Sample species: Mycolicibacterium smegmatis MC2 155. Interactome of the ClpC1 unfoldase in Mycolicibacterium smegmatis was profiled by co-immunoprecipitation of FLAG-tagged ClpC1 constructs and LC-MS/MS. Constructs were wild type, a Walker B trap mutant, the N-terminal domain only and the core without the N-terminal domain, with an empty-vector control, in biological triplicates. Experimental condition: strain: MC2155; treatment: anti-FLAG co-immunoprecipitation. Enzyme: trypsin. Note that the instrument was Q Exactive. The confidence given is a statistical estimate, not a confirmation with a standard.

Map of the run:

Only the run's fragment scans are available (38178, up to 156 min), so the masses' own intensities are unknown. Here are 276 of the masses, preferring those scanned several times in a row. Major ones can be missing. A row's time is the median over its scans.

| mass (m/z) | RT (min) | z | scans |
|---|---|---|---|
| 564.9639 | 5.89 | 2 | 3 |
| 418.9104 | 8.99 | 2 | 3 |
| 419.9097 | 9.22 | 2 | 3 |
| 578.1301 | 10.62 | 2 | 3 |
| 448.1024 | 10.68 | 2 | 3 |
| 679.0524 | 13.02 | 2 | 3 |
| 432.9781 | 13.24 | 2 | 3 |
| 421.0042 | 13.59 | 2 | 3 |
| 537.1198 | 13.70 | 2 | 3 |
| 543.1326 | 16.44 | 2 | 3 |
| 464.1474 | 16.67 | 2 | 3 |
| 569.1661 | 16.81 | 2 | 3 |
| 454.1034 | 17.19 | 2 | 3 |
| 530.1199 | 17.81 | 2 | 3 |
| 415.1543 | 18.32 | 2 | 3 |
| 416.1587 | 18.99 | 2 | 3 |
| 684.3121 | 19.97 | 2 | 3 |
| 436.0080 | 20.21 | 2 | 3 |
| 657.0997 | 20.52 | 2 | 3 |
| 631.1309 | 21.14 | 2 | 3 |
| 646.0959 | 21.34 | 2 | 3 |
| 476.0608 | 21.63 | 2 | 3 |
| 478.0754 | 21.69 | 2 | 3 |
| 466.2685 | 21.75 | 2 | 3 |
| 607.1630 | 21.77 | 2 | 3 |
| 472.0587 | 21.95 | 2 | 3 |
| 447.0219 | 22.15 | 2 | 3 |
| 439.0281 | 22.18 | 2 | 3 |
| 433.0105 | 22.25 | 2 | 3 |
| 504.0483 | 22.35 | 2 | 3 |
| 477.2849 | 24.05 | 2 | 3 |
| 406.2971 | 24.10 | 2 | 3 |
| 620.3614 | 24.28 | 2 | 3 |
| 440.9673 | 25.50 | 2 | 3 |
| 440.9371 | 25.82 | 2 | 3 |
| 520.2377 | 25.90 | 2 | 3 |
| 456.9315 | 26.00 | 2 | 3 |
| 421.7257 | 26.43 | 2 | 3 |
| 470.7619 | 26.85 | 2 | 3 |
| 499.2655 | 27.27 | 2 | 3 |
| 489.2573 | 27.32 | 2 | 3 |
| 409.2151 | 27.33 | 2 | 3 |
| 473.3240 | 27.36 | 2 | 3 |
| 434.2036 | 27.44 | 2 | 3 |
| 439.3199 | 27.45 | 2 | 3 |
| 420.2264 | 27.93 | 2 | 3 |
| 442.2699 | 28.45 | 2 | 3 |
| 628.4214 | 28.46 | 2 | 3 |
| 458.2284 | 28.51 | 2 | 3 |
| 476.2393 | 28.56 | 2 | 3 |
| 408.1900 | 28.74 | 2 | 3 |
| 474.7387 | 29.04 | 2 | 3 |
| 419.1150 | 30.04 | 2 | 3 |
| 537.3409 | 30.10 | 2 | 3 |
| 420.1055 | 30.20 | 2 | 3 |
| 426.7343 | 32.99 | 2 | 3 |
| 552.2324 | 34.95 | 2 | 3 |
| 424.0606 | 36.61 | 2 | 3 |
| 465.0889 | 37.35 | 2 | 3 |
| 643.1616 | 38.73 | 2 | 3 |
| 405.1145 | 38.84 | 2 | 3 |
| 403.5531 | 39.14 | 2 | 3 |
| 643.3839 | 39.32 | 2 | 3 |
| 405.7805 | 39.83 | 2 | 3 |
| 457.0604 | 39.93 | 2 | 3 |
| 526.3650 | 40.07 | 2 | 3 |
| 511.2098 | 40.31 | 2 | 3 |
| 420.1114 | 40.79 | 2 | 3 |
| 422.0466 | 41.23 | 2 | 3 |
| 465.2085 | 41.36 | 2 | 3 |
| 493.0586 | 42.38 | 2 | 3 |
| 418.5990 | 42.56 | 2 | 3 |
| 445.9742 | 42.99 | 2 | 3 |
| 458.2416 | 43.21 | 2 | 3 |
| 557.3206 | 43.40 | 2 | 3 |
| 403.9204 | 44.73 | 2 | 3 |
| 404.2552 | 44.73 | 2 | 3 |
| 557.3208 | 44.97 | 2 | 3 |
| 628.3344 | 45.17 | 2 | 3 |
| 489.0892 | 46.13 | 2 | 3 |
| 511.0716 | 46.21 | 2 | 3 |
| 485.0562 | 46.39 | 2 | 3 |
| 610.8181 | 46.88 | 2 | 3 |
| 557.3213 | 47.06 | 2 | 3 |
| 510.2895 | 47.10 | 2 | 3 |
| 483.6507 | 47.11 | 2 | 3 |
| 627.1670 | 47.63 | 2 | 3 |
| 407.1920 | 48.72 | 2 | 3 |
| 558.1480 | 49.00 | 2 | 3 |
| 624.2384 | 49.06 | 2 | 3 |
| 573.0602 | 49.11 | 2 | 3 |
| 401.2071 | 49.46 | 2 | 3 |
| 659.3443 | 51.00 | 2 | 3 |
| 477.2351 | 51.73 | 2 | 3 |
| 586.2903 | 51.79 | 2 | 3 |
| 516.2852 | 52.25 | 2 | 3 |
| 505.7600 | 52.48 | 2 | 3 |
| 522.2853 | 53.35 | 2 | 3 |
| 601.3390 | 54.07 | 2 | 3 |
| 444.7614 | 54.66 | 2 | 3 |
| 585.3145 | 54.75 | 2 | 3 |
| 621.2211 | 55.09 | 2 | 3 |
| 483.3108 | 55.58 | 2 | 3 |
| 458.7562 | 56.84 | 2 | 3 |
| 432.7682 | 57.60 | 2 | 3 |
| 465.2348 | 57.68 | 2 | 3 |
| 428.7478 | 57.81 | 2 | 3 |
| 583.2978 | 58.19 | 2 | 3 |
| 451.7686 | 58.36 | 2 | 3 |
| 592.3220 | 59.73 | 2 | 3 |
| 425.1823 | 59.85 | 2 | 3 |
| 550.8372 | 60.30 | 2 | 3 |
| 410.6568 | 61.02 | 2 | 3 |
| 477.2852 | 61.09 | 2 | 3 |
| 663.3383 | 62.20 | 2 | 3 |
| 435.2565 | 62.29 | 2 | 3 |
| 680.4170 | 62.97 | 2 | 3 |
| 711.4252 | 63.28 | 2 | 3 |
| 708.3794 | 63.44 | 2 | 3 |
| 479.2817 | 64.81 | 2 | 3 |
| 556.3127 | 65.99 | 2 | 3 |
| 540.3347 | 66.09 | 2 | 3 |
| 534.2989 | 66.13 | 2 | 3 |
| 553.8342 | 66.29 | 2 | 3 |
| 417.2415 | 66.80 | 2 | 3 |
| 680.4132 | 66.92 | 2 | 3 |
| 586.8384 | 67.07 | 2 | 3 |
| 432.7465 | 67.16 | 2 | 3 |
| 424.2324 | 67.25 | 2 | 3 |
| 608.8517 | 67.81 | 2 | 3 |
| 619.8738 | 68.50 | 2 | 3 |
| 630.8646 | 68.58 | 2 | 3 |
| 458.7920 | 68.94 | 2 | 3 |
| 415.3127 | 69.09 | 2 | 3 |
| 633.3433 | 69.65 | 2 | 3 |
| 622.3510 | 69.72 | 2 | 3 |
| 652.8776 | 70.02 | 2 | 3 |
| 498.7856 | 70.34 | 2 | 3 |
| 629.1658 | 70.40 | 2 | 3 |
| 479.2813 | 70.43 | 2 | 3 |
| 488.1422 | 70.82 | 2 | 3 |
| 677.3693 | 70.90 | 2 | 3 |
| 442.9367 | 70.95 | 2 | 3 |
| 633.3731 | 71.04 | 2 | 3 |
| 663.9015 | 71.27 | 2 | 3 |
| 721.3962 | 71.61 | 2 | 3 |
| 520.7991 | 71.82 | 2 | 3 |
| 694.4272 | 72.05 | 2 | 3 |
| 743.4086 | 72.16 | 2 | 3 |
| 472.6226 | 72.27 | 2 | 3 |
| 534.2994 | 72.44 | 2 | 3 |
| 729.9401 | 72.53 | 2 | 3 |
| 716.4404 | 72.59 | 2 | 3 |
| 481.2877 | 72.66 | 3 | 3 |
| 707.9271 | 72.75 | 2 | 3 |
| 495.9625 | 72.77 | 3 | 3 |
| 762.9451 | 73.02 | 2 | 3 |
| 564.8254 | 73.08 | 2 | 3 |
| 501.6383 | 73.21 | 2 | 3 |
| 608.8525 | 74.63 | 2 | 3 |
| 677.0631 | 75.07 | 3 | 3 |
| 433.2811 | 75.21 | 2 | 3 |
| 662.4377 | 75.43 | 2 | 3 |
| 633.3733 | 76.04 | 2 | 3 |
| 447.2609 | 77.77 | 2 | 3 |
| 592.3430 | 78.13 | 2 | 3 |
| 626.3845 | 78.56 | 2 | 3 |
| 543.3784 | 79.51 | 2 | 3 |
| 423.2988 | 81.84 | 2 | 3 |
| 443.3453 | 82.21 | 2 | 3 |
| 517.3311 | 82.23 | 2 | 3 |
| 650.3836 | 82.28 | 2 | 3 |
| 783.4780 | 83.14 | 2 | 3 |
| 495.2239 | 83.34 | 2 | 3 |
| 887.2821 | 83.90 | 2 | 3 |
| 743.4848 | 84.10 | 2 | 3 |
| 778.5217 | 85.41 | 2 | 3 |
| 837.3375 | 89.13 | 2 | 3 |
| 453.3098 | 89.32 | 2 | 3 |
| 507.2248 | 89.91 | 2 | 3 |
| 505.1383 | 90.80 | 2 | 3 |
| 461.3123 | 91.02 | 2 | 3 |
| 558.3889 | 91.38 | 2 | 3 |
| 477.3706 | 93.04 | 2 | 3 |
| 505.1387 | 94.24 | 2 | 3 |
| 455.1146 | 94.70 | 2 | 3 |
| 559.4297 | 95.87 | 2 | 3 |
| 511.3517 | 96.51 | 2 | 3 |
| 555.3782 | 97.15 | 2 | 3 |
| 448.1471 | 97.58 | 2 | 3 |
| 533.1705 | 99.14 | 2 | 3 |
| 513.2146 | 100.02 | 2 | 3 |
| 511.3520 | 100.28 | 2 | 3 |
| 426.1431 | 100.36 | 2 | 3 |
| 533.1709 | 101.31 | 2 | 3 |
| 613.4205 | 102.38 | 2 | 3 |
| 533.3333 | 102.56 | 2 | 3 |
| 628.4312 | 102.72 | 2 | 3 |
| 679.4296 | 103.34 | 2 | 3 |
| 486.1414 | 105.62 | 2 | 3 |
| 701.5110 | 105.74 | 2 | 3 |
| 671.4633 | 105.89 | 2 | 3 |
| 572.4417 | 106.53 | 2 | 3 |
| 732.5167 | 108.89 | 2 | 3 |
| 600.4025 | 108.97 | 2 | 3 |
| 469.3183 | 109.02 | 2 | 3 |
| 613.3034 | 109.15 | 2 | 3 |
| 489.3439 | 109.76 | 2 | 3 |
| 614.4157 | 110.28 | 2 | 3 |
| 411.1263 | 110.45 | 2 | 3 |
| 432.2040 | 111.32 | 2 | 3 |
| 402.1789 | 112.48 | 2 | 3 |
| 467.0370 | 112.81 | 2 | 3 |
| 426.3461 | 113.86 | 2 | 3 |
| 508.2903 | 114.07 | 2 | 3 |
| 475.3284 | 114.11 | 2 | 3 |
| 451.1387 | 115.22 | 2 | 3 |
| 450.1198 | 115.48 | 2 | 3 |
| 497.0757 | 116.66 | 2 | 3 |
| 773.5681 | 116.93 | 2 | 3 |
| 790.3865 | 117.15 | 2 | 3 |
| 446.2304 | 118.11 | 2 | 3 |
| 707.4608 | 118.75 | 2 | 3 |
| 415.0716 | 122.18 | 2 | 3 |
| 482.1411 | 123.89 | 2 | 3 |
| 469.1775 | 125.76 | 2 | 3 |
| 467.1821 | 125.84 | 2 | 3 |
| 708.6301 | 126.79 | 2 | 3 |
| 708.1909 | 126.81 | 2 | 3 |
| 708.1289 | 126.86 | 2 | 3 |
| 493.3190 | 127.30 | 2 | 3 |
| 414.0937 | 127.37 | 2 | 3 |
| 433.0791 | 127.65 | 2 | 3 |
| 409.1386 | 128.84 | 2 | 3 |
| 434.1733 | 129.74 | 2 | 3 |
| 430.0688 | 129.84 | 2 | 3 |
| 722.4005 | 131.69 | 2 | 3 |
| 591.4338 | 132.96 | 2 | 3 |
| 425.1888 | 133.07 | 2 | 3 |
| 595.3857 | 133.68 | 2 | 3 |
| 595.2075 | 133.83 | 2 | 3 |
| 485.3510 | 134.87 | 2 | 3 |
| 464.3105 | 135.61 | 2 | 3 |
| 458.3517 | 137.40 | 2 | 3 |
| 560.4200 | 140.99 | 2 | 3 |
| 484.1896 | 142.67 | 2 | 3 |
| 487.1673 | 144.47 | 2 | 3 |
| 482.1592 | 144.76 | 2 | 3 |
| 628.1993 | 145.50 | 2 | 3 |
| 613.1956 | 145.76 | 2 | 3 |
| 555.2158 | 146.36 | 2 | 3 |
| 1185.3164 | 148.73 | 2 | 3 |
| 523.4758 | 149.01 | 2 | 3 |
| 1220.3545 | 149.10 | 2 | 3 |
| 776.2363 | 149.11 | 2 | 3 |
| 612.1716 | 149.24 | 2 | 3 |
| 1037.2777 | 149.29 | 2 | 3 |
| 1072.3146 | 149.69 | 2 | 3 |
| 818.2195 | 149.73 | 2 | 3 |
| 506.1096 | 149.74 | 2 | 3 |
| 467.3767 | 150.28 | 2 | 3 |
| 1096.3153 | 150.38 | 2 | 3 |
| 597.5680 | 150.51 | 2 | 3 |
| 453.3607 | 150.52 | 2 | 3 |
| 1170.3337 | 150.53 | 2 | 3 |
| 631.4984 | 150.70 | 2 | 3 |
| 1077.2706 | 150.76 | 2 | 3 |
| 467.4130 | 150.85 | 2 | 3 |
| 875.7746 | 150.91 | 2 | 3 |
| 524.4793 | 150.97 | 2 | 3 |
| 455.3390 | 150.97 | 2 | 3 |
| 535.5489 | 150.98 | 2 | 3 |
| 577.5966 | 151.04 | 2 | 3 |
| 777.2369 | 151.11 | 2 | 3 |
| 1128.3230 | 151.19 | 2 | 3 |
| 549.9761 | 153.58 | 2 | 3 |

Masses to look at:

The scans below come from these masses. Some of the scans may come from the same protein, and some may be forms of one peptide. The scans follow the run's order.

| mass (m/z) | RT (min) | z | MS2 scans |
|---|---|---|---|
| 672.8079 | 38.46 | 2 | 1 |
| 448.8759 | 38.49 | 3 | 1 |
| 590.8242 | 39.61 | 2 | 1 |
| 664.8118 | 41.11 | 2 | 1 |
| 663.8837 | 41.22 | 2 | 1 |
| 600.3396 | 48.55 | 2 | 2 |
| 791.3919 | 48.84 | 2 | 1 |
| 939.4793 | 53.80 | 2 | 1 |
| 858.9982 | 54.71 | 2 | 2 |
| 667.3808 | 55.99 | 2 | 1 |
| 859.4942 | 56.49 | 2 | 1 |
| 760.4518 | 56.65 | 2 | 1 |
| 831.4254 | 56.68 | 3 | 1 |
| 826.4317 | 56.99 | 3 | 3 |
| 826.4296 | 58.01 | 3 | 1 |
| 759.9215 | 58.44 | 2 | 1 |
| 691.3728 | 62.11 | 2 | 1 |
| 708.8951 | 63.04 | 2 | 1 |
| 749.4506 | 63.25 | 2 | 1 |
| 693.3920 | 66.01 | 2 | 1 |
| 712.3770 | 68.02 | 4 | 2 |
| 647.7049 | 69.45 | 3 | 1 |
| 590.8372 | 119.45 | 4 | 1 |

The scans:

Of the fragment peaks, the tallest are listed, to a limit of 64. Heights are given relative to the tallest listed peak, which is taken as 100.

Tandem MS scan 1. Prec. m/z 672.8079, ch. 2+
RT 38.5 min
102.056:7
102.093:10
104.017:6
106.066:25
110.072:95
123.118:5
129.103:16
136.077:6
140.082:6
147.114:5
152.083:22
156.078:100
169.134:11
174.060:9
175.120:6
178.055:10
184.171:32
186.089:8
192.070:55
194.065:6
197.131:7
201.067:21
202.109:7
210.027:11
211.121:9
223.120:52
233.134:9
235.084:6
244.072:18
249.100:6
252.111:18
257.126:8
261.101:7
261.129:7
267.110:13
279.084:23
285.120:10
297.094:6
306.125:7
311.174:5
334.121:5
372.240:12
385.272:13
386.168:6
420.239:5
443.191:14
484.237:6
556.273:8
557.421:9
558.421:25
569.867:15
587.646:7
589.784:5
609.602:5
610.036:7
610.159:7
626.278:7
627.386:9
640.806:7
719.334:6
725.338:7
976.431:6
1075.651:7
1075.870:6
ID: M[+15.9949]LNHNYIGTEH
Match confidence: 99%
Source protein: ATP-dependent Clp protease ATP-binding subunit ClpC1 (clpC1, A0R574)
Peaks accounted for: 156.08 -> y1 | 285.12 -> y2 | 386.17 -> y3 | 443.19 -> y4 | 556.27 -> y5 | 719.33 -> y6 | 261.13 -> b2 | 626.28 -> b5 | 267.11 -> y2-H2O | 197.13 -> b2-CH4SO | 311.17 -> b3-CH4SO | 725.34 -> b6-CH4SO | 233.13 -> a2 | 640.81 -> parent-CH4SO++ | 102.06 -> imm E | 110.07 -> imm H | 136.08 -> imm Y

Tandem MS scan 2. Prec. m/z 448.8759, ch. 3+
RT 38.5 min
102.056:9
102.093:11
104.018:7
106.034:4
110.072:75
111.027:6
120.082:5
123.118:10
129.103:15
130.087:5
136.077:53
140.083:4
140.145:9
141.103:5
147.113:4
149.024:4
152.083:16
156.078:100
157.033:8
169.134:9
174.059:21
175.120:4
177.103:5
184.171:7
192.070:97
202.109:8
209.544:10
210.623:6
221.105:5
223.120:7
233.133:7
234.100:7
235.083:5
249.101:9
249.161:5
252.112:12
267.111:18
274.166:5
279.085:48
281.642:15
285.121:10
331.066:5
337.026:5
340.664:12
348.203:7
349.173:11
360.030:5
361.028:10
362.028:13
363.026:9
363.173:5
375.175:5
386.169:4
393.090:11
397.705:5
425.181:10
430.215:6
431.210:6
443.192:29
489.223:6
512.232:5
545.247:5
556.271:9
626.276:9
The same neutral mass as scan 1, at another charge and at about the same time. Recurring here: that scan's b5, y1, y2, y3, y4 and y5.
ID: M[+15.9949]LNHNYIGTEH
Match confidence: 95%
Close rivals: MLNH[+15.9949]NYIGTEH [5%]
The peaks do not settle the modification site.
Source protein: ATP-dependent Clp protease ATP-binding subunit ClpC1 (clpC1, A0R574)
Peaks accounted for (first sequence): 156.08 -> y1 | 285.12 -> y2 | 386.17 -> y3 | 443.19 -> y4 | 556.27 -> y5 | 375.18 -> b3 | 512.23 -> b4 | 626.28 -> b5 | 267.11 -> y2-H2O | 425.18 -> y4-H2O | 233.13 -> a2 | 102.06 -> imm E | 110.07 -> imm H | 136.08 -> imm Y

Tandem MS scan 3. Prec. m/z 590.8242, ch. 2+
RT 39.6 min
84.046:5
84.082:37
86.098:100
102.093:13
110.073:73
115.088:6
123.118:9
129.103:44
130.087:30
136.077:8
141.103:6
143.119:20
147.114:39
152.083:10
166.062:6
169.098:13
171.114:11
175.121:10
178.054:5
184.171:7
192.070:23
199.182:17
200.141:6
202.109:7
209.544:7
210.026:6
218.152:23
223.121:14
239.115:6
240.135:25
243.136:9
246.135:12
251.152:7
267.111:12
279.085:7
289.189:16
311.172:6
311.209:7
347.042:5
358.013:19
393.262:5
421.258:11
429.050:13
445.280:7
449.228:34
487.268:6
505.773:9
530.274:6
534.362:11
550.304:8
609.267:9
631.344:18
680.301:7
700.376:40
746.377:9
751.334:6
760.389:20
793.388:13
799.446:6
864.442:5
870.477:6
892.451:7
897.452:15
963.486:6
ID: GLIHEGEGVAAK
Match confidence: 99%
Source protein: ATP-dependent Clp protease ATP-binding subunit ClpC1 (clpC1, A0R574)
Peaks accounted for: 147.11 -> y1 | 218.15 -> y2 | 289.19 -> y3 | 445.28 -> y5 | 631.34 -> y7 | 760.39 -> y8 | 897.45 -> y9 | 449.23 -> y9++ | 505.77 -> y10++ | 171.11 -> b2 | 421.26 -> b4 | 550.30 -> b5 | 793.39 -> b8 | 892.45 -> b9 | 963.49 -> b10 | 129.10 -> y1-H2O | 130.09 -> y1-NH3 | 200.14 -> y2-H2O | 143.12 -> a2 | 393.26 -> a4 | 239.12 -> int. HE-CO | 251.15 -> int. IH | 267.11 -> int. HE | 84.05 -> imm E-H2O | 84.08 -> imm K-NH3 | 86.10 -> imm L/I | 110.07 -> imm H

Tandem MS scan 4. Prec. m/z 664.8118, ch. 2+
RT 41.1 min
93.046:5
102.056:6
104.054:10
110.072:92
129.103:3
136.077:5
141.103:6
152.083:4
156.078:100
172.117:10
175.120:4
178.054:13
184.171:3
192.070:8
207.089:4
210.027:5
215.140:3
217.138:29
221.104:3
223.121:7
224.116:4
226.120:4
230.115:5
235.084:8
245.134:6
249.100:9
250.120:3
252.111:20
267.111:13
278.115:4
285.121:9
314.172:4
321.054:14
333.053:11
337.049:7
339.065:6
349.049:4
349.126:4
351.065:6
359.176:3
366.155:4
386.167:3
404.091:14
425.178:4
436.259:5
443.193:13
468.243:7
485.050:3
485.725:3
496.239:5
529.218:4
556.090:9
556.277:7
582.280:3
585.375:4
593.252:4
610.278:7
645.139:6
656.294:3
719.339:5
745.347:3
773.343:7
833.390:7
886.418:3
Compared with scan 1, the neutral mass is about 15.99 Da lighter. Shared peaks include that scan's y1, y2, y3, y4, y5 and y6. Moved by the same mass: scan 1's b2 to 245.13, b5 to 610.28.
ID: MLNHNYIGTEH
Match confidence: 99%
Source protein: ATP-dependent Clp protease ATP-binding subunit ClpC1 (clpC1, A0R574)
Peaks accounted for: 156.08 -> y1 | 285.12 -> y2 | 386.17 -> y3 | 443.19 -> y4 | 556.28 -> y5 | 719.34 -> y6 | 833.39 -> y7 | 485.73 -> y8++ | 245.13 -> b2 | 359.18 -> b3 | 496.24 -> b4 | 610.28 -> b5 | 773.34 -> b6 | 886.42 -> b7 | 267.11 -> y2-H2O | 425.18 -> y4-H2O | 593.25 -> b5-NH3 | 217.14 -> a2 | 468.24 -> a4 | 745.35 -> a6 | 656.29 -> parent-NH3++ | 224.12 -> int. NH-CO | 250.12 -> int. NY-CO | 252.11 -> int. NH | 278.12 -> int. NY | 366.16 -> int. NHN | 529.22 -> int. NHNY | 102.06 -> imm E | 104.05 -> imm M | 110.07 -> imm H | 136.08 -> imm Y

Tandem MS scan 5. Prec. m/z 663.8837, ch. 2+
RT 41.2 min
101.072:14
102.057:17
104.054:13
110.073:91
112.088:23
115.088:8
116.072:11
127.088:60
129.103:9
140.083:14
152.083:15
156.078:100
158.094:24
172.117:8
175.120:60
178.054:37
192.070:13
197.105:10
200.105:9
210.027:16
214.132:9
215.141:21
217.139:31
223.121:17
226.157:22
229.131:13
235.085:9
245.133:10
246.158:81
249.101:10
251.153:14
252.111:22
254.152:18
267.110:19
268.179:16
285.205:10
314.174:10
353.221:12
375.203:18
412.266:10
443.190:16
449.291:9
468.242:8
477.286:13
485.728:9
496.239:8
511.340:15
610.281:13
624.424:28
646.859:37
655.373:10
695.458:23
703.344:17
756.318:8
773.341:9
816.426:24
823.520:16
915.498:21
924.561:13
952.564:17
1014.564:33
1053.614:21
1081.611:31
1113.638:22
ID: [+57.0215]-RVVVLAQEEAR
Match confidence: 85%
Source protein: ATP-dependent Clp protease ATP-binding subunit ClpC1 (clpC1, A0R574)
Peaks accounted for: 175.12 -> y1 | 246.16 -> y2 | 375.20 -> y3 | 703.34 -> y6 | 816.43 -> y7 | 915.50 -> y8 | 1014.56 -> y9 | 1113.64 -> y10 | 214.13 -> b1 | 412.27 -> b3 | 511.34 -> b4 | 624.42 -> b5 | 695.46 -> b6 | 823.52 -> b7 | 952.56 -> b8 | 1081.61 -> b9 | 158.09 -> y1-NH3 | 229.13 -> y2-NH3 | 285.21 -> a2 | 1053.61 -> a9 | 655.37 -> parent-NH3++ | 101.07 -> imm Q | 102.06 -> imm E | 112.09 -> imm R-NH3

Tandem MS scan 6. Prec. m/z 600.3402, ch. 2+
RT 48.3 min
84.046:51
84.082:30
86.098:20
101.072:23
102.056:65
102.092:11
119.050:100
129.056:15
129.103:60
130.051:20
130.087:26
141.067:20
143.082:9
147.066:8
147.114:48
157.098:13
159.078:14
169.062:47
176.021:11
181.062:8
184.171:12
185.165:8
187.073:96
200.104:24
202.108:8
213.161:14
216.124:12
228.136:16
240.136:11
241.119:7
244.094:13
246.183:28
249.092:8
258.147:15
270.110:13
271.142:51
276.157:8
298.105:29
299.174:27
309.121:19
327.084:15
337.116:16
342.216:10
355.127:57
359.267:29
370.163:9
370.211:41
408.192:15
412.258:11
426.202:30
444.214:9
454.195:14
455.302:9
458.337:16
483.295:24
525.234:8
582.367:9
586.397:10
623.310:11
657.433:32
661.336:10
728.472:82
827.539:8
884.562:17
ID: EGEGVAAQVLVK
Match confidence: 99%
Source protein: ATP-dependent Clp protease ATP-binding subunit ClpC1 (clpC1, A0R574)
Peaks accounted for: 147.11 -> y1 | 246.18 -> y2 | 359.27 -> y3 | 458.34 -> y4 | 586.40 -> y5 | 657.43 -> y6 | 728.47 -> y7 | 827.54 -> y8 | 884.56 -> y9 | 187.07 -> b2 | 129.10 -> y1-H2O | 130.09 -> y1-NH3 | 169.06 -> b2-H2O | 298.11 -> b3-H2O | 355.13 -> b4-H2O | 454.20 -> b5-H2O | 525.23 -> b6-H2O | 102.06 -> a1 | 159.08 -> a2 | 143.08 -> int. AA | 157.10 -> int. GV | 185.17 -> int. VL-CO | 200.10 -> int. AQ | 213.16 -> int. VL | 228.14 -> int. QV | 244.09 -> int. GEG | 271.14 -> int. AAQ | 299.17 -> int. AQV | 370.21 -> int. VAAQ | 412.26 -> int. AQVL | 84.05 -> imm E-H2O | 84.08 -> imm K-NH3 | 86.10 -> imm L/I | 101.07 -> imm Q

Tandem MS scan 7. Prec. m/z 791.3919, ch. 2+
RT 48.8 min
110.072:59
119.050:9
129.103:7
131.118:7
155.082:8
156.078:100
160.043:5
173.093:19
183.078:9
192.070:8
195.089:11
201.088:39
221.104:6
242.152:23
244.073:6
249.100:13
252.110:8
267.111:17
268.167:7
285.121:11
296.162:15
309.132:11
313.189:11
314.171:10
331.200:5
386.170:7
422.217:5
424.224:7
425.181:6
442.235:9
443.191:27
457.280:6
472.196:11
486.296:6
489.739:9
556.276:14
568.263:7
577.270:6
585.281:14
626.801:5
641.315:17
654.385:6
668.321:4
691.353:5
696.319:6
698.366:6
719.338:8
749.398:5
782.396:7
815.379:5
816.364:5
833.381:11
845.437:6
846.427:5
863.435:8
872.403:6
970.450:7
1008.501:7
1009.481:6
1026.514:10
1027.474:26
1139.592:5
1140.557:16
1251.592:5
ID: EALQLGHNYIGTEH
Match confidence: 99%
Source protein: ATP-dependent Clp protease ATP-binding subunit ClpC1 (clpC1, A0R574)
Peaks accounted for: 156.08 -> y1 | 285.12 -> y2 | 386.17 -> y3 | 443.19 -> y4 | 556.28 -> y5 | 719.34 -> y6 | 833.38 -> y7 | 970.45 -> y8 | 1027.47 -> y9 | 1140.56 -> y10 | 691.35 -> y12++ | 201.09 -> b2 | 314.17 -> b3 | 442.24 -> b4 | 749.40 -> b7 | 863.44 -> b8 | 1026.51 -> b9 | 1139.59 -> b10 | 267.11 -> y2-H2O | 425.18 -> y4-H2O | 815.38 -> y7-H2O | 816.36 -> y7-NH3 | 1251.59 -> y11-NH3 | 183.08 -> b2-H2O | 296.16 -> b3-H2O | 424.22 -> b4-H2O | 845.44 -> b8-H2O | 846.43 -> b8-NH3 | 1008.50 -> b9-H2O | 1009.48 -> b9-NH3 | 173.09 -> a2 | 782.40 -> parent-H2O++ | 195.09 -> int. GH | 242.15 -> int. LQ | 252.11 -> int. HN | 309.13 -> int. GHN | 313.19 -> int. ALQ | 422.22 -> int. LGHN | 472.20 -> int. GHNY | 110.07 -> imm H

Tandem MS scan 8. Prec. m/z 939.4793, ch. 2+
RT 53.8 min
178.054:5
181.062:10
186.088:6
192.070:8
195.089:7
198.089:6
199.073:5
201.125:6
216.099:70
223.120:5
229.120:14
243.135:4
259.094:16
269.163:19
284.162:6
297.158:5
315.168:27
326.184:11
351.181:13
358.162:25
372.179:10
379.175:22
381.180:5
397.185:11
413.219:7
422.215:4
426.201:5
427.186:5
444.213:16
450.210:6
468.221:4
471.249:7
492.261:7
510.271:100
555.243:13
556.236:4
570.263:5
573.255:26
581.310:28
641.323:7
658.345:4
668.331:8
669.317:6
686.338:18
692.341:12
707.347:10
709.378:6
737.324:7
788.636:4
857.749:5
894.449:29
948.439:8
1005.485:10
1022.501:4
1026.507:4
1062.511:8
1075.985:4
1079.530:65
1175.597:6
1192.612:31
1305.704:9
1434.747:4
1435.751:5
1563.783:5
ID: SQVEEIIGQGQQAPSGHI
Match confidence: 99%
Source protein: ATP-dependent Clp protease ATP-binding subunit ClpC1 (clpC1, A0R574)
Peaks accounted for: 269.16 -> y2 | 326.18 -> y3 | 413.22 -> y4 | 510.27 -> y5 | 581.31 -> y6 | 709.38 -> y7 | 894.45 -> y9 | 1022.50 -> y10 | 1079.53 -> y11 | 1192.61 -> y12 | 1305.70 -> y13 | 1434.75 -> y14 | 1563.78 -> y15 | 216.10 -> b2 | 315.17 -> b3 | 444.21 -> b4 | 573.26 -> b5 | 686.34 -> b6 | 492.26 -> y5-H2O | 692.34 -> y7-NH3 | 1005.49 -> y10-NH3 | 1062.51 -> y11-NH3 | 1175.60 -> y12-NH3 | 198.09 -> b2-H2O | 199.07 -> b2-NH3 | 297.16 -> b3-H2O | 426.20 -> b4-H2O | 427.19 -> b4-NH3 | 555.24 -> b5-H2O | 556.24 -> b5-NH3 | 668.33 -> b6-H2O | 669.32 -> b6-NH3 | 658.35 -> a6 | 186.09 -> int. GQ | 195.09 -> int. GH | 201.13 -> int. VE-CO | 229.12 -> int. VE | 243.14 -> int. EI | 259.09 -> int. EE | 358.16 -> int. VEE | 372.18 -> int. EEI | 379.18 -> int. PSGH | 471.25 -> int. VEEI | 1435.75 -> y14 isotope

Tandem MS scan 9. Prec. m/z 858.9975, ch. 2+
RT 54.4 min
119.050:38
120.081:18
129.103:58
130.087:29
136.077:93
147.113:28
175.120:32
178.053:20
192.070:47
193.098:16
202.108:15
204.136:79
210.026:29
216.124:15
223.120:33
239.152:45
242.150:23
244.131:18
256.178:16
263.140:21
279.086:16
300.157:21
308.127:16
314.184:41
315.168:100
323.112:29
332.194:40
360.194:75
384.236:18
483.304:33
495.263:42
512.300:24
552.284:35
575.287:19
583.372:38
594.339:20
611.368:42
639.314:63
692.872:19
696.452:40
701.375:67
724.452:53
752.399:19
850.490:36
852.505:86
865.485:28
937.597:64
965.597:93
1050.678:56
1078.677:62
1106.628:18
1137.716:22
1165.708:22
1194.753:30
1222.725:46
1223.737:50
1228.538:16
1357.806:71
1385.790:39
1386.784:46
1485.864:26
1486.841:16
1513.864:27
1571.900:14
ID: VRQQVIQLLSGYQGK
Match confidence: 99%
Source protein: ATP-dependent Clp protease ATP-binding subunit ClpC1 (clpC1, A0R574)
Peaks accounted for: 147.11 -> y1 | 204.14 -> y2 | 332.19 -> y3 | 495.26 -> y4 | 552.28 -> y5 | 639.31 -> y6 | 752.40 -> y7 | 865.49 -> y8 | 1106.63 -> y10 | 256.18 -> b2 | 384.24 -> b3 | 512.30 -> b4 | 611.37 -> b5 | 724.45 -> b6 | 852.51 -> b7 | 965.60 -> b8 | 483.30 -> b8++ | 1078.68 -> b9 | 1165.71 -> b10 | 1222.73 -> b11 | 1385.79 -> b12 | 1513.86 -> b13 | 129.10 -> y1-H2O | 130.09 -> y1-NH3 | 314.18 -> y3-H2O | 315.17 -> y3-NH3 | 239.15 -> b2-NH3 | 594.34 -> b5-NH3 | 583.37 -> a5 | 696.45 -> a6 | 937.60 -> a8 | 1050.68 -> a9 | 1137.72 -> a10 | 1357.81 -> a12 | 1485.86 -> a13 | 850.49 -> parent-NH3++ | 242.15 -> int. IQ | 308.13 -> int. SGY | 136.08 -> imm Y | 1223.74 -> b11 isotope | 1386.78 -> b12 isotope

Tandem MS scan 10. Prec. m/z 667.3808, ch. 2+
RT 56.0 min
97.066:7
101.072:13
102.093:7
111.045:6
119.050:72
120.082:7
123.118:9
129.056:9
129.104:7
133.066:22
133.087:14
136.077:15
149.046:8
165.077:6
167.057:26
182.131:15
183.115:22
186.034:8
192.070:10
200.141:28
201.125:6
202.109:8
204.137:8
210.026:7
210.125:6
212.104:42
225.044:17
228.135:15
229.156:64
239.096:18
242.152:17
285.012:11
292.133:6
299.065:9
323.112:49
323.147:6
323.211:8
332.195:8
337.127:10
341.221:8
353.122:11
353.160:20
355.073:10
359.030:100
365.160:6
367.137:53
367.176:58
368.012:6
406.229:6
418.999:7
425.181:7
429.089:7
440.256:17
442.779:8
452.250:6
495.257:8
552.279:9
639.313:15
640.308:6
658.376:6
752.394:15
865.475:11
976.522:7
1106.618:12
Relative to scan 9, this peptide measures about 383.23 Da lighter. The peaks in common include scan 9's y2, y3, y4, y5, y6, y7, y8 and y10. Shifted by that mass: that scan's b5 to 228.14 (b2 here), b6 to 341.22 (b3 here).
ID: QVIQLLSGYQGK
Match confidence: 99%
Source protein: ATP-dependent Clp protease ATP-binding subunit ClpC1 (clpC1, A0R574)
Peaks accounted for: 204.14 -> y2 | 332.20 -> y3 | 495.26 -> y4 | 552.28 -> y5 | 639.31 -> y6 | 752.39 -> y7 | 865.48 -> y8 | 1106.62 -> y10 | 228.14 -> b2 | 341.22 -> b3 | 129.10 -> y1-H2O | 976.52 -> y9-NH3 | 210.13 -> b2-H2O | 323.21 -> b3-H2O | 452.25 -> b4-NH3 | 101.07 -> a1 | 200.14 -> a2 | 658.38 -> parent-H2O++ | 136.08 -> imm Y

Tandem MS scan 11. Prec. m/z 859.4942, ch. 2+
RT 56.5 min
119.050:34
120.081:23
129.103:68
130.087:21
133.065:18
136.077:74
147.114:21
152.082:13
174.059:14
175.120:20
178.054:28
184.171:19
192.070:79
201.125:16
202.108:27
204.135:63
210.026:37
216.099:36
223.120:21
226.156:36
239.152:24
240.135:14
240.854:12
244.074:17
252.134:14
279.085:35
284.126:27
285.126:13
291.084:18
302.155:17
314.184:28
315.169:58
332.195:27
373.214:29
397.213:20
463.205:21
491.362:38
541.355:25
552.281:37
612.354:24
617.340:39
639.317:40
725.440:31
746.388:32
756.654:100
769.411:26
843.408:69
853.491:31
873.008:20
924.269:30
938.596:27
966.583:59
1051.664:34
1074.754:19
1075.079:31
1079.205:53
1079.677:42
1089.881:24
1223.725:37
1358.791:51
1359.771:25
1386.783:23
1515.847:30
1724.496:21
Relative to scan 9, this peptide measures about 0.99 Da heavier. Recurring here: scan 9's y1, y2, y3, y5 and y6. Moved by the same mass: scan 9's b5 to 612.35, b6 to 725.44, b7 to 853.49, b8 to 966.58, b9 to 1079.68.
ID: VRQ[+0.9840]QVIQLLSGYQGK
Match confidence: 50%
Close rivals: VRQQ[+0.9840]VIQLLSGYQGK [45%]
The peaks do not settle the modification site.
Source protein: ATP-dependent Clp protease ATP-binding subunit ClpC1 (clpC1, A0R574)
Peaks accounted for (first sequence): 147.11 -> y1 | 204.14 -> y2 | 332.20 -> y3 | 552.28 -> y5 | 639.32 -> y6 | 612.35 -> b5 | 725.44 -> b6 | 853.49 -> b7 | 966.58 -> b8 | 1079.68 -> b9 | 1223.73 -> b11 | 1386.78 -> b12 | 129.10 -> y1-H2O | 130.09 -> y1-NH3 | 314.18 -> y3-H2O | 315.17 -> y3-NH3 | 239.15 -> b2-NH3 | 1358.79 -> a12 | 136.08 -> imm Y

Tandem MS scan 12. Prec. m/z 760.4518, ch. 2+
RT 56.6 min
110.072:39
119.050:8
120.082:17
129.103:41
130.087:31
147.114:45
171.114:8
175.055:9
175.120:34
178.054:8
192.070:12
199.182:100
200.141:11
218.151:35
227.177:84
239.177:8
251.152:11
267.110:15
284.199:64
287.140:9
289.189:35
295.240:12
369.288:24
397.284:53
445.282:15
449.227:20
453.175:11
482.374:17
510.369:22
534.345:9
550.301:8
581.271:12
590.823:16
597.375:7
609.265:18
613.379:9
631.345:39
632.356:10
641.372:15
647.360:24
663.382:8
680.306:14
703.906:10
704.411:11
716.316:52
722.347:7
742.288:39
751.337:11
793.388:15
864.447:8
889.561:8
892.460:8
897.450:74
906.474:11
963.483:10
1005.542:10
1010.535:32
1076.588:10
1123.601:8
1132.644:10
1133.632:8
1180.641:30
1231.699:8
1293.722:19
Relative to scan 3, this peptide measures about 339.26 Da heavier. The peaks in common include scan 3's y1, y2, y3, y5, y7, y9 and y9++. Shifted by that mass: scan 3's b2 to 510.37 (b5 here), b5 to 889.56 (b8 here), b8 to 1132.64 (b11 here).
ID: ILLGLIHEGEGVAAK
Match confidence: 99%
Source protein: ATP-dependent Clp protease ATP-binding subunit ClpC1 (clpC1, A0R574)
Peaks accounted for: 147.11 -> y1 | 218.15 -> y2 | 289.19 -> y3 | 445.28 -> y5 | 631.35 -> y7 | 897.45 -> y9 | 449.23 -> y9++ | 1010.54 -> y10 | 1180.64 -> y12 | 590.82 -> y12++ | 1293.72 -> y13 | 647.36 -> y13++ | 703.91 -> y14++ | 227.18 -> b2 | 397.28 -> b4 | 510.37 -> b5 | 889.56 -> b8 | 1132.64 -> b11 | 129.10 -> y1-H2O | 130.09 -> y1-NH3 | 200.14 -> y2-H2O | 199.18 -> a2 | 369.29 -> a4 | 482.37 -> a5 | 171.11 -> int. LG | 251.15 -> int. IH | 267.11 -> int. HE | 284.20 -> int. LLG | 453.18 -> int. HEGE | 110.07 -> imm H | 704.41 -> y14++ isotope

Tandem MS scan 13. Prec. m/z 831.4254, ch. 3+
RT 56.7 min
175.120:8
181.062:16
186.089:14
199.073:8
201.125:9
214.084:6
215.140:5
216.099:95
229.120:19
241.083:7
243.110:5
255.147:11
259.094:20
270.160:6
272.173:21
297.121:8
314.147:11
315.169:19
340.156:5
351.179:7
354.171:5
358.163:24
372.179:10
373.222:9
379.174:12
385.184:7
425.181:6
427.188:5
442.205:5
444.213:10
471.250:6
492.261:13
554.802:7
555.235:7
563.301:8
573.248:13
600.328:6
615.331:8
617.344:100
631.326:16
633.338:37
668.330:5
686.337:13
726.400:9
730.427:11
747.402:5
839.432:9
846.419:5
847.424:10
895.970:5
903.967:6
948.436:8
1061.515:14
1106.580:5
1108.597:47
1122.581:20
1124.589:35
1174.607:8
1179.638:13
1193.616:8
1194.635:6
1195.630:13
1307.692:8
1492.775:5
ID: none found

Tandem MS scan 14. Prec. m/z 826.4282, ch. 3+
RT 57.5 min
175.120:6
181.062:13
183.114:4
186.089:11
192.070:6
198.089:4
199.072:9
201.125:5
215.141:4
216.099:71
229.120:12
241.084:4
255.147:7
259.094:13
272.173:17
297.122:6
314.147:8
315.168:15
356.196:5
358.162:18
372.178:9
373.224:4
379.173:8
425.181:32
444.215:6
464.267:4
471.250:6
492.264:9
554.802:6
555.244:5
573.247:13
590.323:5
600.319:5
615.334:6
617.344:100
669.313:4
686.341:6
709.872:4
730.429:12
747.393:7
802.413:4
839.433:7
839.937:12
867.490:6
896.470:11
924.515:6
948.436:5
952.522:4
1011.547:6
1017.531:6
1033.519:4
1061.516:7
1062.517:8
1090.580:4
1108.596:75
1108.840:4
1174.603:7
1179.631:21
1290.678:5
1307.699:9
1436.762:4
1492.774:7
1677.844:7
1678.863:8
ID: SQVEEIIGQ[+0.9840]GQQAPSGHIPFTPR
Match confidence: 40%
Close rivals: SQVEEIIGQGQQAPSGHIPFTPR as its M+1 isotope [25%]; SQVEEIIGQGQ[+0.9840]QAPSGHIPFTPR [20%]
Source protein: ATP-dependent Clp protease ATP-binding subunit ClpC1 (clpC1, A0R574)
Peaks accounted for (first sequence): 175.12 -> y1 | 272.17 -> y2 | 373.22 -> y3 | 617.34 -> y5 | 730.43 -> y6 | 867.49 -> y7 | 924.52 -> y8 | 1011.55 -> y9 | 1108.60 -> y10 | 554.80 -> y10++ | 1179.63 -> y11 | 590.32 -> y11++ | 1307.70 -> y12 | 1492.77 -> y14 | 1678.86 -> y16 | 839.94 -> y16++ | 896.47 -> y17++ | 1017.53 -> y19++ | 216.10 -> b2 | 315.17 -> b3 | 444.22 -> b4 | 573.25 -> b5 | 686.34 -> b6 | 255.15 -> y2-NH3 | 356.20 -> y3-NH3 | 600.32 -> y5-NH3 | 1090.58 -> y10-H2O | 1290.68 -> y12-NH3 | 709.87 -> y13-NH3++ | 802.41 -> y15-H2O++ | 198.09 -> b2-H2O | 199.07 -> b2-NH3 | 555.24 -> b5-H2O | 669.31 -> b6-NH3 | 839.43 -> b8-NH3 | 186.09 -> int. GQ | 201.13 -> int. VE-CO | 229.12 -> int. VE | 241.08 -> int. EE-H2O | 259.09 -> int. EE | 314.15 -> int. GQQ | 358.16 -> int. VEE | 372.18 -> int. EEI | 379.17 -> int. PSGH | 471.25 -> int. VEEI

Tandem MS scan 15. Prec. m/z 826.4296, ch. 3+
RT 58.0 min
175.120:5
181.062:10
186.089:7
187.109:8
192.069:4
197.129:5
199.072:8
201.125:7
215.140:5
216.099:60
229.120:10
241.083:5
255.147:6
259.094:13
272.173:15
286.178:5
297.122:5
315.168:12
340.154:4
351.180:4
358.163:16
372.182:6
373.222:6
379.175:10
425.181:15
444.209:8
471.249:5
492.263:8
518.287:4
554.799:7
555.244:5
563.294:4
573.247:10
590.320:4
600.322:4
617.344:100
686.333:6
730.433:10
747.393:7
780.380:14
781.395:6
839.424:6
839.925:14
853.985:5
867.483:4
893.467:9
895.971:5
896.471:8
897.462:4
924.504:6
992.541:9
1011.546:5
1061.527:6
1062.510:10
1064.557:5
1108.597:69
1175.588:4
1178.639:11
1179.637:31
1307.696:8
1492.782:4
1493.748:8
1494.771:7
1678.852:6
ID: SQVEEIIGQGQQAPSGHIPFTPR as its M+1 isotope
Match confidence: 45%
Close rivals: SQVEEIIGQGQ[+0.9840]QAPSGHIPFTPR [30%]; SQVEEIIGQ[+0.9840]GQQAPSGHIPFTPR [10%]
Source protein: ATP-dependent Clp protease ATP-binding subunit ClpC1 (clpC1, A0R574)
Peaks accounted for (first sequence): 175.12 -> y1 | 272.17 -> y2 | 373.22 -> y3 | 617.34 -> y5 | 730.43 -> y6 | 867.48 -> y7 | 924.50 -> y8 | 1011.55 -> y9 | 1108.60 -> y10 | 554.80 -> y10++ | 1179.64 -> y11 | 590.32 -> y11++ | 1307.70 -> y12 | 1492.78 -> y14 | 839.42 -> y16++ | 895.97 -> y17++ | 216.10 -> b2 | 315.17 -> b3 | 444.21 -> b4 | 573.25 -> b5 | 686.33 -> b6 | 255.15 -> y2-NH3 | 600.32 -> y5-NH3 | 199.07 -> b2-NH3 | 555.24 -> b5-H2O | 186.09 -> int. GQ | 201.13 -> int. VE-CO | 229.12 -> int. VE | 241.08 -> int. EE-H2O | 259.09 -> int. EE | 340.15 -> int. VEE-H2O | 358.16 -> int. VEE | 379.18 -> int. PSGH | 471.25 -> int. VEEI | 839.93 -> y16++ isotope | 896.47 -> y17++ isotope

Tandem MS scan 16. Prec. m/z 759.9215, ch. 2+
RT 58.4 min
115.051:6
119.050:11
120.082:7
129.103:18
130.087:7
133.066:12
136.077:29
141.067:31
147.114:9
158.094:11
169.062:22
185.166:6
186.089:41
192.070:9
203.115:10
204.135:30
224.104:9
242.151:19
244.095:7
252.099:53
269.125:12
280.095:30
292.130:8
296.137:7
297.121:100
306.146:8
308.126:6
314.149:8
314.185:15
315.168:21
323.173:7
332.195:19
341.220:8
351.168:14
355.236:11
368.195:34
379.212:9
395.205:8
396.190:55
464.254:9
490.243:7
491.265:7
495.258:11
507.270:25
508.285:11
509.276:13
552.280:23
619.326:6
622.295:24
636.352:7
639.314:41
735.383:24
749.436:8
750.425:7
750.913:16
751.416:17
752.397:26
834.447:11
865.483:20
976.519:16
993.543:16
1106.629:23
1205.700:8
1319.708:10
ID: no reliable match

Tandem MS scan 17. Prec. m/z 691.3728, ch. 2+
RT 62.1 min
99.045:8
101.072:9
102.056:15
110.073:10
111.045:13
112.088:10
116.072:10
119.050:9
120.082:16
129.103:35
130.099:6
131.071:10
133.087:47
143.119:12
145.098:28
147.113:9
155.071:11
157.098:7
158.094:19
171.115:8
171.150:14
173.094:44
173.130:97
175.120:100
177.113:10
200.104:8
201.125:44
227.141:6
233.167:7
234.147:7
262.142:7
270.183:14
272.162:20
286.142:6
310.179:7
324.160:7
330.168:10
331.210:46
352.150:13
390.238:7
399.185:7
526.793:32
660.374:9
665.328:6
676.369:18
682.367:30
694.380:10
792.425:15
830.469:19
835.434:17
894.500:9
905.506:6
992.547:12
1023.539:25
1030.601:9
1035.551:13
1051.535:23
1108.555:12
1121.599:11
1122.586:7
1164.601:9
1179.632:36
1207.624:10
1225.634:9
ID: SLESLGISLEGVR with a sodium ion in place of a proton (+21.982 Da); the site is not settled
Match confidence: 90%
Source protein: ATP-dependent Clp protease ATP-binding subunit ClpC1 (clpC1, A0R574)
Peaks accounted for: 175.12 -> y1 | 331.21 -> y3 | 660.37 -> y6 | 1030.60 -> y10 | 201.13 -> b2 | 352.15 -> b3 | 1051.54 -> b10 | 1108.56 -> b11 | 1207.62 -> b12 | 158.09 -> y1-NH3 | 1164.60 -> y11-NH3 | 173.13 -> a2 | 1023.54 -> a10 | 1179.63 -> a12 | 682.37 -> parent-H2O++ | 286.14 -> int. EGV | 330.17 -> int. SLE | 102.06 -> imm E | 112.09 -> imm R-NH3

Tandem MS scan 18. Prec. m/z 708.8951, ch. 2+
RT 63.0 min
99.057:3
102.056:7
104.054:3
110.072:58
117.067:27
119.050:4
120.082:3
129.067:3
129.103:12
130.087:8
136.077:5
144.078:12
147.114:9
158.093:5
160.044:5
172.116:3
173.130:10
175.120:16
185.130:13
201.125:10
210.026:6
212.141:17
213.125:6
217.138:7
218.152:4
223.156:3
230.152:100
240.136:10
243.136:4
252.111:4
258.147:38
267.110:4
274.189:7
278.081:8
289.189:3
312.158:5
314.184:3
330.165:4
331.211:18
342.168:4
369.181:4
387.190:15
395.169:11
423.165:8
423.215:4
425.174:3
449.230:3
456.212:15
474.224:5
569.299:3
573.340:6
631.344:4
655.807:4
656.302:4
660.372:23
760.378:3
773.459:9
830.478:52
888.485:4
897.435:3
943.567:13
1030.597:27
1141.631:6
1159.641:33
Against scan 17, the neutral mass is about 35.04 Da heavier. Shared peaks include scan 17's y1, y3, y6 and y10. Moved by the same mass: that scan's b3 to 387.19.
ID: [+57.0215]-SLESLGISLEGVR
Match confidence: 55%
Source protein: ATP-dependent Clp protease ATP-binding subunit ClpC1 (clpC1, A0R574), if the peptide is right
Peaks accounted for: 175.12 -> y1 | 274.19 -> y2 | 331.21 -> y3 | 573.34 -> y5 | 660.37 -> y6 | 773.46 -> y7 | 830.48 -> y8 | 943.57 -> y9 | 1030.60 -> y10 | 1159.64 -> y11 | 258.15 -> b2 | 387.19 -> b3 | 474.22 -> b4 | 158.09 -> y1-NH3 | 314.18 -> y3-NH3 | 1141.63 -> y11-H2O | 240.14 -> b2-H2O | 369.18 -> b3-H2O | 456.21 -> b4-H2O | 569.30 -> b5-H2O | 117.07 -> a1 | 230.15 -> a2 | 173.13 -> int. SL-CO | 201.13 -> int. SL | 243.14 -> int. LE | 102.06 -> imm E

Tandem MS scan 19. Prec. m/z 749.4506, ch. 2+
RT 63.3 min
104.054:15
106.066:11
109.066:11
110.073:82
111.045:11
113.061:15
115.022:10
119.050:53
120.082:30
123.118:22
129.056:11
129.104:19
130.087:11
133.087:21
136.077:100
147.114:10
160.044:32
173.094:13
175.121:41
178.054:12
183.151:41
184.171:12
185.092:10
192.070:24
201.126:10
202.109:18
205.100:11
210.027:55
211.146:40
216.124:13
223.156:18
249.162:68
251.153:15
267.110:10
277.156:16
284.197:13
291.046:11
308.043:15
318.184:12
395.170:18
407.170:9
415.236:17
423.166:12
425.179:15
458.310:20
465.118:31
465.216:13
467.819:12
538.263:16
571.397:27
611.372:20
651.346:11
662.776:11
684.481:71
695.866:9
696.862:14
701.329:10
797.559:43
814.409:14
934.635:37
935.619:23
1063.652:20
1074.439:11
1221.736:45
ID: YIGTEHILLGLIR
Match confidence: 99%
Source protein: ATP-dependent Clp protease ATP-binding subunit ClpC1 (clpC1, A0R574)
Peaks accounted for: 175.12 -> y1 | 458.31 -> y4 | 571.40 -> y5 | 684.48 -> y6 | 797.56 -> y7 | 934.64 -> y8 | 467.82 -> y8++ | 1063.65 -> y9 | 1221.74 -> y11 | 611.37 -> y11++ | 277.16 -> b2 | 701.33 -> b6 | 814.41 -> b7 | 249.16 -> a2 | 223.16 -> int. HI-CO | 251.15 -> int. HI | 267.11 -> int. EH | 284.20 -> int. LLG | 425.18 -> int. GTEH | 110.07 -> imm H | 136.08 -> imm Y

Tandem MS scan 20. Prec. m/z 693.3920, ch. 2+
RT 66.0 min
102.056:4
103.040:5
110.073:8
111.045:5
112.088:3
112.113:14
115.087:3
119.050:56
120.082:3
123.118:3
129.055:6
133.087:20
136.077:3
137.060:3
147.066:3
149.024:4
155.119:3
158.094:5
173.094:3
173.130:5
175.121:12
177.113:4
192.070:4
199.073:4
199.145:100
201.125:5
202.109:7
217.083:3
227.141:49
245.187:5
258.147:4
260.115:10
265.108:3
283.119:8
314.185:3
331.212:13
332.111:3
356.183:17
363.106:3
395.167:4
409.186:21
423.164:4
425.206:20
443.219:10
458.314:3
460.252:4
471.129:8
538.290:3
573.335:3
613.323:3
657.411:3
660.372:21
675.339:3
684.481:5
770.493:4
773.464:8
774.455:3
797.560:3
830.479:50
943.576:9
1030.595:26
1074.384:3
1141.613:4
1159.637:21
Against scan 17, the neutral mass is about 4.04 Da heavier. Recurring here: that scan's y1, y3, y6 and y10. Shifted by that mass: scan 17's b3 to 356.18.
ID: [+26.0157]-SLESLGISLEGVR
Match confidence: 75%
Source protein: ATP-dependent Clp protease ATP-binding subunit ClpC1 (clpC1, A0R574), if the peptide is right
Peaks accounted for: 175.12 -> y1 | 331.21 -> y3 | 460.25 -> y4 | 573.34 -> y5 | 660.37 -> y6 | 773.46 -> y7 | 830.48 -> y8 | 1030.60 -> y10 | 1159.64 -> y11 | 227.14 -> b2 | 356.18 -> b3 | 443.22 -> b4 | 613.32 -> b6 | 158.09 -> y1-NH3 | 314.19 -> y3-NH3 | 425.21 -> b4-H2O | 538.29 -> b5-H2O | 199.15 -> a2 | 173.13 -> int. SL-CO | 199.07 -> int. ES-H2O | 201.13 -> int. SL | 217.08 -> int. ES | 258.15 -> int. SLG | 102.06 -> imm E | 112.09 -> imm R-NH3

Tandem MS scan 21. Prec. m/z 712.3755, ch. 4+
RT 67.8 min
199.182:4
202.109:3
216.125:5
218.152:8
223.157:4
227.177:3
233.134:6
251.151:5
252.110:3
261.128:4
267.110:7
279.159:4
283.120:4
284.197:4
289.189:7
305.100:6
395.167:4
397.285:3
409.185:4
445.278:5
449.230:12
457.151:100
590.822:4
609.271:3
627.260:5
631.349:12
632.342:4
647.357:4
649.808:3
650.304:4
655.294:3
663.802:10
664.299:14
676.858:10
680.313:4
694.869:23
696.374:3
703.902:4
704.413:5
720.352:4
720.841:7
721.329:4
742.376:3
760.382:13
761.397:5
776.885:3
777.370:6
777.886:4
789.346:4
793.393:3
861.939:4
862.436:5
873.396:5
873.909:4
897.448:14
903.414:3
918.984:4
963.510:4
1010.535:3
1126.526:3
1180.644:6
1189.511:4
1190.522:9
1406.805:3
Compared with scan 12, this peptide measures about 1326.58 Da heavier. The peaks in common include scan 12's y7, y9, y9++, y10, y12, y12++, y13++ and y14++.
ID: M[+15.9949]LNHN[+0.9840]YIGTEHILLGLIHEGEGVAAK
Match confidence: 60%
Close rivals: M[+15.9949]LN[+0.9840]HNYIGTEHILLGLIHEGEGVAAK [35%]
The peaks do not settle the modification site.
Source protein: ATP-dependent Clp protease ATP-binding subunit ClpC1 (clpC1, A0R574)
Peaks accounted for (first sequence): 218.15 -> y2 | 289.19 -> y3 | 445.28 -> y5 | 631.35 -> y7 | 760.38 -> y8 | 897.45 -> y9 | 449.23 -> y9++ | 1010.54 -> y10 | 1180.64 -> y12 | 590.82 -> y12++ | 647.36 -> y13++ | 1406.81 -> y14 | 703.90 -> y14++ | 261.13 -> b2 | 627.26 -> b5 | 903.41 -> b7 | 1190.52 -> b10 | 664.30 -> b11++ | 720.84 -> b12++ | 777.37 -> b13++ | 862.44 -> b15++ | 918.98 -> b16++ | 696.37 -> b18+++ | 742.38 -> y8-H2O | 1126.53 -> b10-CH4SO | 655.29 -> b11-H2O++ | 233.13 -> a2 | 284.20 -> int. LLG | 397.29 -> int. ILLG

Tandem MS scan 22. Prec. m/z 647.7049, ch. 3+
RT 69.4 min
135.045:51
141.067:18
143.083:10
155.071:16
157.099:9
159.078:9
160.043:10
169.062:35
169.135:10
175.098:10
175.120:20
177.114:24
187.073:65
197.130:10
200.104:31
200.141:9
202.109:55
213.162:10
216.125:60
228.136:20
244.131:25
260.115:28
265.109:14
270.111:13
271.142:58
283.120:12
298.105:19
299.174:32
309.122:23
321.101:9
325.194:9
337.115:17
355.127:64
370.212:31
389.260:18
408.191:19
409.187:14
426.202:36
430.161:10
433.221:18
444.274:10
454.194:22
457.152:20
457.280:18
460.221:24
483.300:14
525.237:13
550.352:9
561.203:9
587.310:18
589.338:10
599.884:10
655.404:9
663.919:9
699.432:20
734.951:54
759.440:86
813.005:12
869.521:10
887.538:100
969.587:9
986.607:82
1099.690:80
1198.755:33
ID: EGEGVAAQVLVKLGAELTR as its M+1 isotope
Match confidence: 99%
Source protein: ATP-dependent Clp protease ATP-binding subunit ClpC1 (clpC1, A0R574)
Peaks accounted for: 175.12 -> y1 | 589.34 -> y5 | 759.44 -> y7 | 887.54 -> y8 | 444.27 -> y8++ | 986.61 -> y9 | 1099.69 -> y10 | 550.35 -> y10++ | 1198.76 -> y11 | 599.88 -> y11++ | 663.92 -> y12++ | 699.43 -> y13++ | 734.95 -> y14++ | 813.01 -> y16++ | 187.07 -> b2 | 869.52 -> y8-H2O | 969.59 -> y9-NH3 | 655.40 -> y12-NH3++ | 169.06 -> b2-H2O | 298.11 -> b3-H2O | 355.13 -> b4-H2O | 454.19 -> b5-H2O | 525.24 -> b6-H2O | 159.08 -> a2 | 143.08 -> int. AA | 157.10 -> int. GV | 200.10 -> int. AQ | 200.14 -> int. QV-CO | 213.16 -> int. VL | 228.14 -> int. QV | 271.14 -> int. AAQ | 299.17 -> int. AQV | 370.21 -> int. VAAQ

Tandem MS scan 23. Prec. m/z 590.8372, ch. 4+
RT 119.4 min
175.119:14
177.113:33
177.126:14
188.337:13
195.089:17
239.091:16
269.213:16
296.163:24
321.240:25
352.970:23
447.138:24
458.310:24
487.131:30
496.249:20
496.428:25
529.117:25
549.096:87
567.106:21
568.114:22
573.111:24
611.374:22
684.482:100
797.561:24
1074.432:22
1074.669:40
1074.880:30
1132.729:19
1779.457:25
Against scan 19, the neutral mass is about 862.43 Da heavier. Recurring here: that scan's y1, y4, y6, y7 and y11++.
ID: EALQLGHNYIGTEHILLGLIR
Match confidence: 90%
Source protein: ATP-dependent Clp protease ATP-binding subunit ClpC1 (clpC1, A0R574)
Peaks accounted for: 175.12 -> y1 | 458.31 -> y4 | 684.48 -> y6 | 797.56 -> y7 | 611.37 -> y11++ | 296.16 -> b3-H2O

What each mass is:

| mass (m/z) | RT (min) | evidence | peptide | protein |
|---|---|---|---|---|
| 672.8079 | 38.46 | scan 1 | M[+15.9949]LNHNYIGTEH | clpC1 |
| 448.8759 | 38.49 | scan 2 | M[+15.9949]LNHNYIGTEH (site uncertain) | clpC1 |
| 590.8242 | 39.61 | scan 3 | GLIHEGEGVAAK | clpC1 |
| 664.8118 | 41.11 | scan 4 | MLNHNYIGTEH | clpC1 |
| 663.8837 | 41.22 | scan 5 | [+57.0215]-RVVVLAQEEAR | clpC1 |
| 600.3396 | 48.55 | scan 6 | EGEGVAAQVLVK | clpC1 |
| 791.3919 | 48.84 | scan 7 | EALQLGHNYIGTEH | clpC1 |
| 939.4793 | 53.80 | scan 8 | SQVEEIIGQGQQAPSGHI | clpC1 |
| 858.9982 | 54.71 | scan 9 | VRQQVIQLLSGYQGK | clpC1 |
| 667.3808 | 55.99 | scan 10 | QVIQLLSGYQGK | clpC1 |
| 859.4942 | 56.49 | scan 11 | VRQ[+0.9840]QVIQLLSGYQGK (site uncertain) | clpC1 |
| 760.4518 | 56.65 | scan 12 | ILLGLIHEGEGVAAK | clpC1 |
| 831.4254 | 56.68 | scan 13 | unlabelled | - |
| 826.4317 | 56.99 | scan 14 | SQVEEIIGQ[+0.9840]GQQAPSGHIPFTPR (modification uncertain) | clpC1 |
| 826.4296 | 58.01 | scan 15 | SQVEEIIGQGQQAPSGHIPFTPR as its M+1 isotope (modification uncertain) | clpC1 |
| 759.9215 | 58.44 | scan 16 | unlabelled | - |
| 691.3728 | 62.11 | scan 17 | SLESLGISLEGVR with a sodium ion in place of a proton (+21.982 Da) (unlocalised) | clpC1 |
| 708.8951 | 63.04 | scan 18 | [+57.0215]-SLESLGISLEGVR (uncertain) | clpC1, if the peptide is right |
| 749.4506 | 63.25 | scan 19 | YIGTEHILLGLIR | clpC1 |
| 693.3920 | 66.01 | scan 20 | [+26.0157]-SLESLGISLEGVR (uncertain) | clpC1, if the peptide is right |
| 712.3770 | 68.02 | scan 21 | M[+15.9949]LNHN[+0.9840]YIGTEHILLGLIHEGEGVAAK (site uncertain) | clpC1 |
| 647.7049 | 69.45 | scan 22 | EGEGVAAQVLVKLGAELTR as its M+1 isotope | clpC1 |
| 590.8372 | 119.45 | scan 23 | EALQLGHNYIGTEHILLGLIR | clpC1 |

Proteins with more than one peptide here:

- Scans 1, 2, 3, 4, 5, 6, 7, 8, 9, 10, 11, 12, 14, 15, 17, 19, 21, 22 and 23: 15 peptides of ATP-dependent Clp protease ATP-binding subunit ClpC1 (clpC1, A0R574). These scans cover residues 11-83 and 94-148 of its 848 residues. Scans 18 and 20 may belong here too.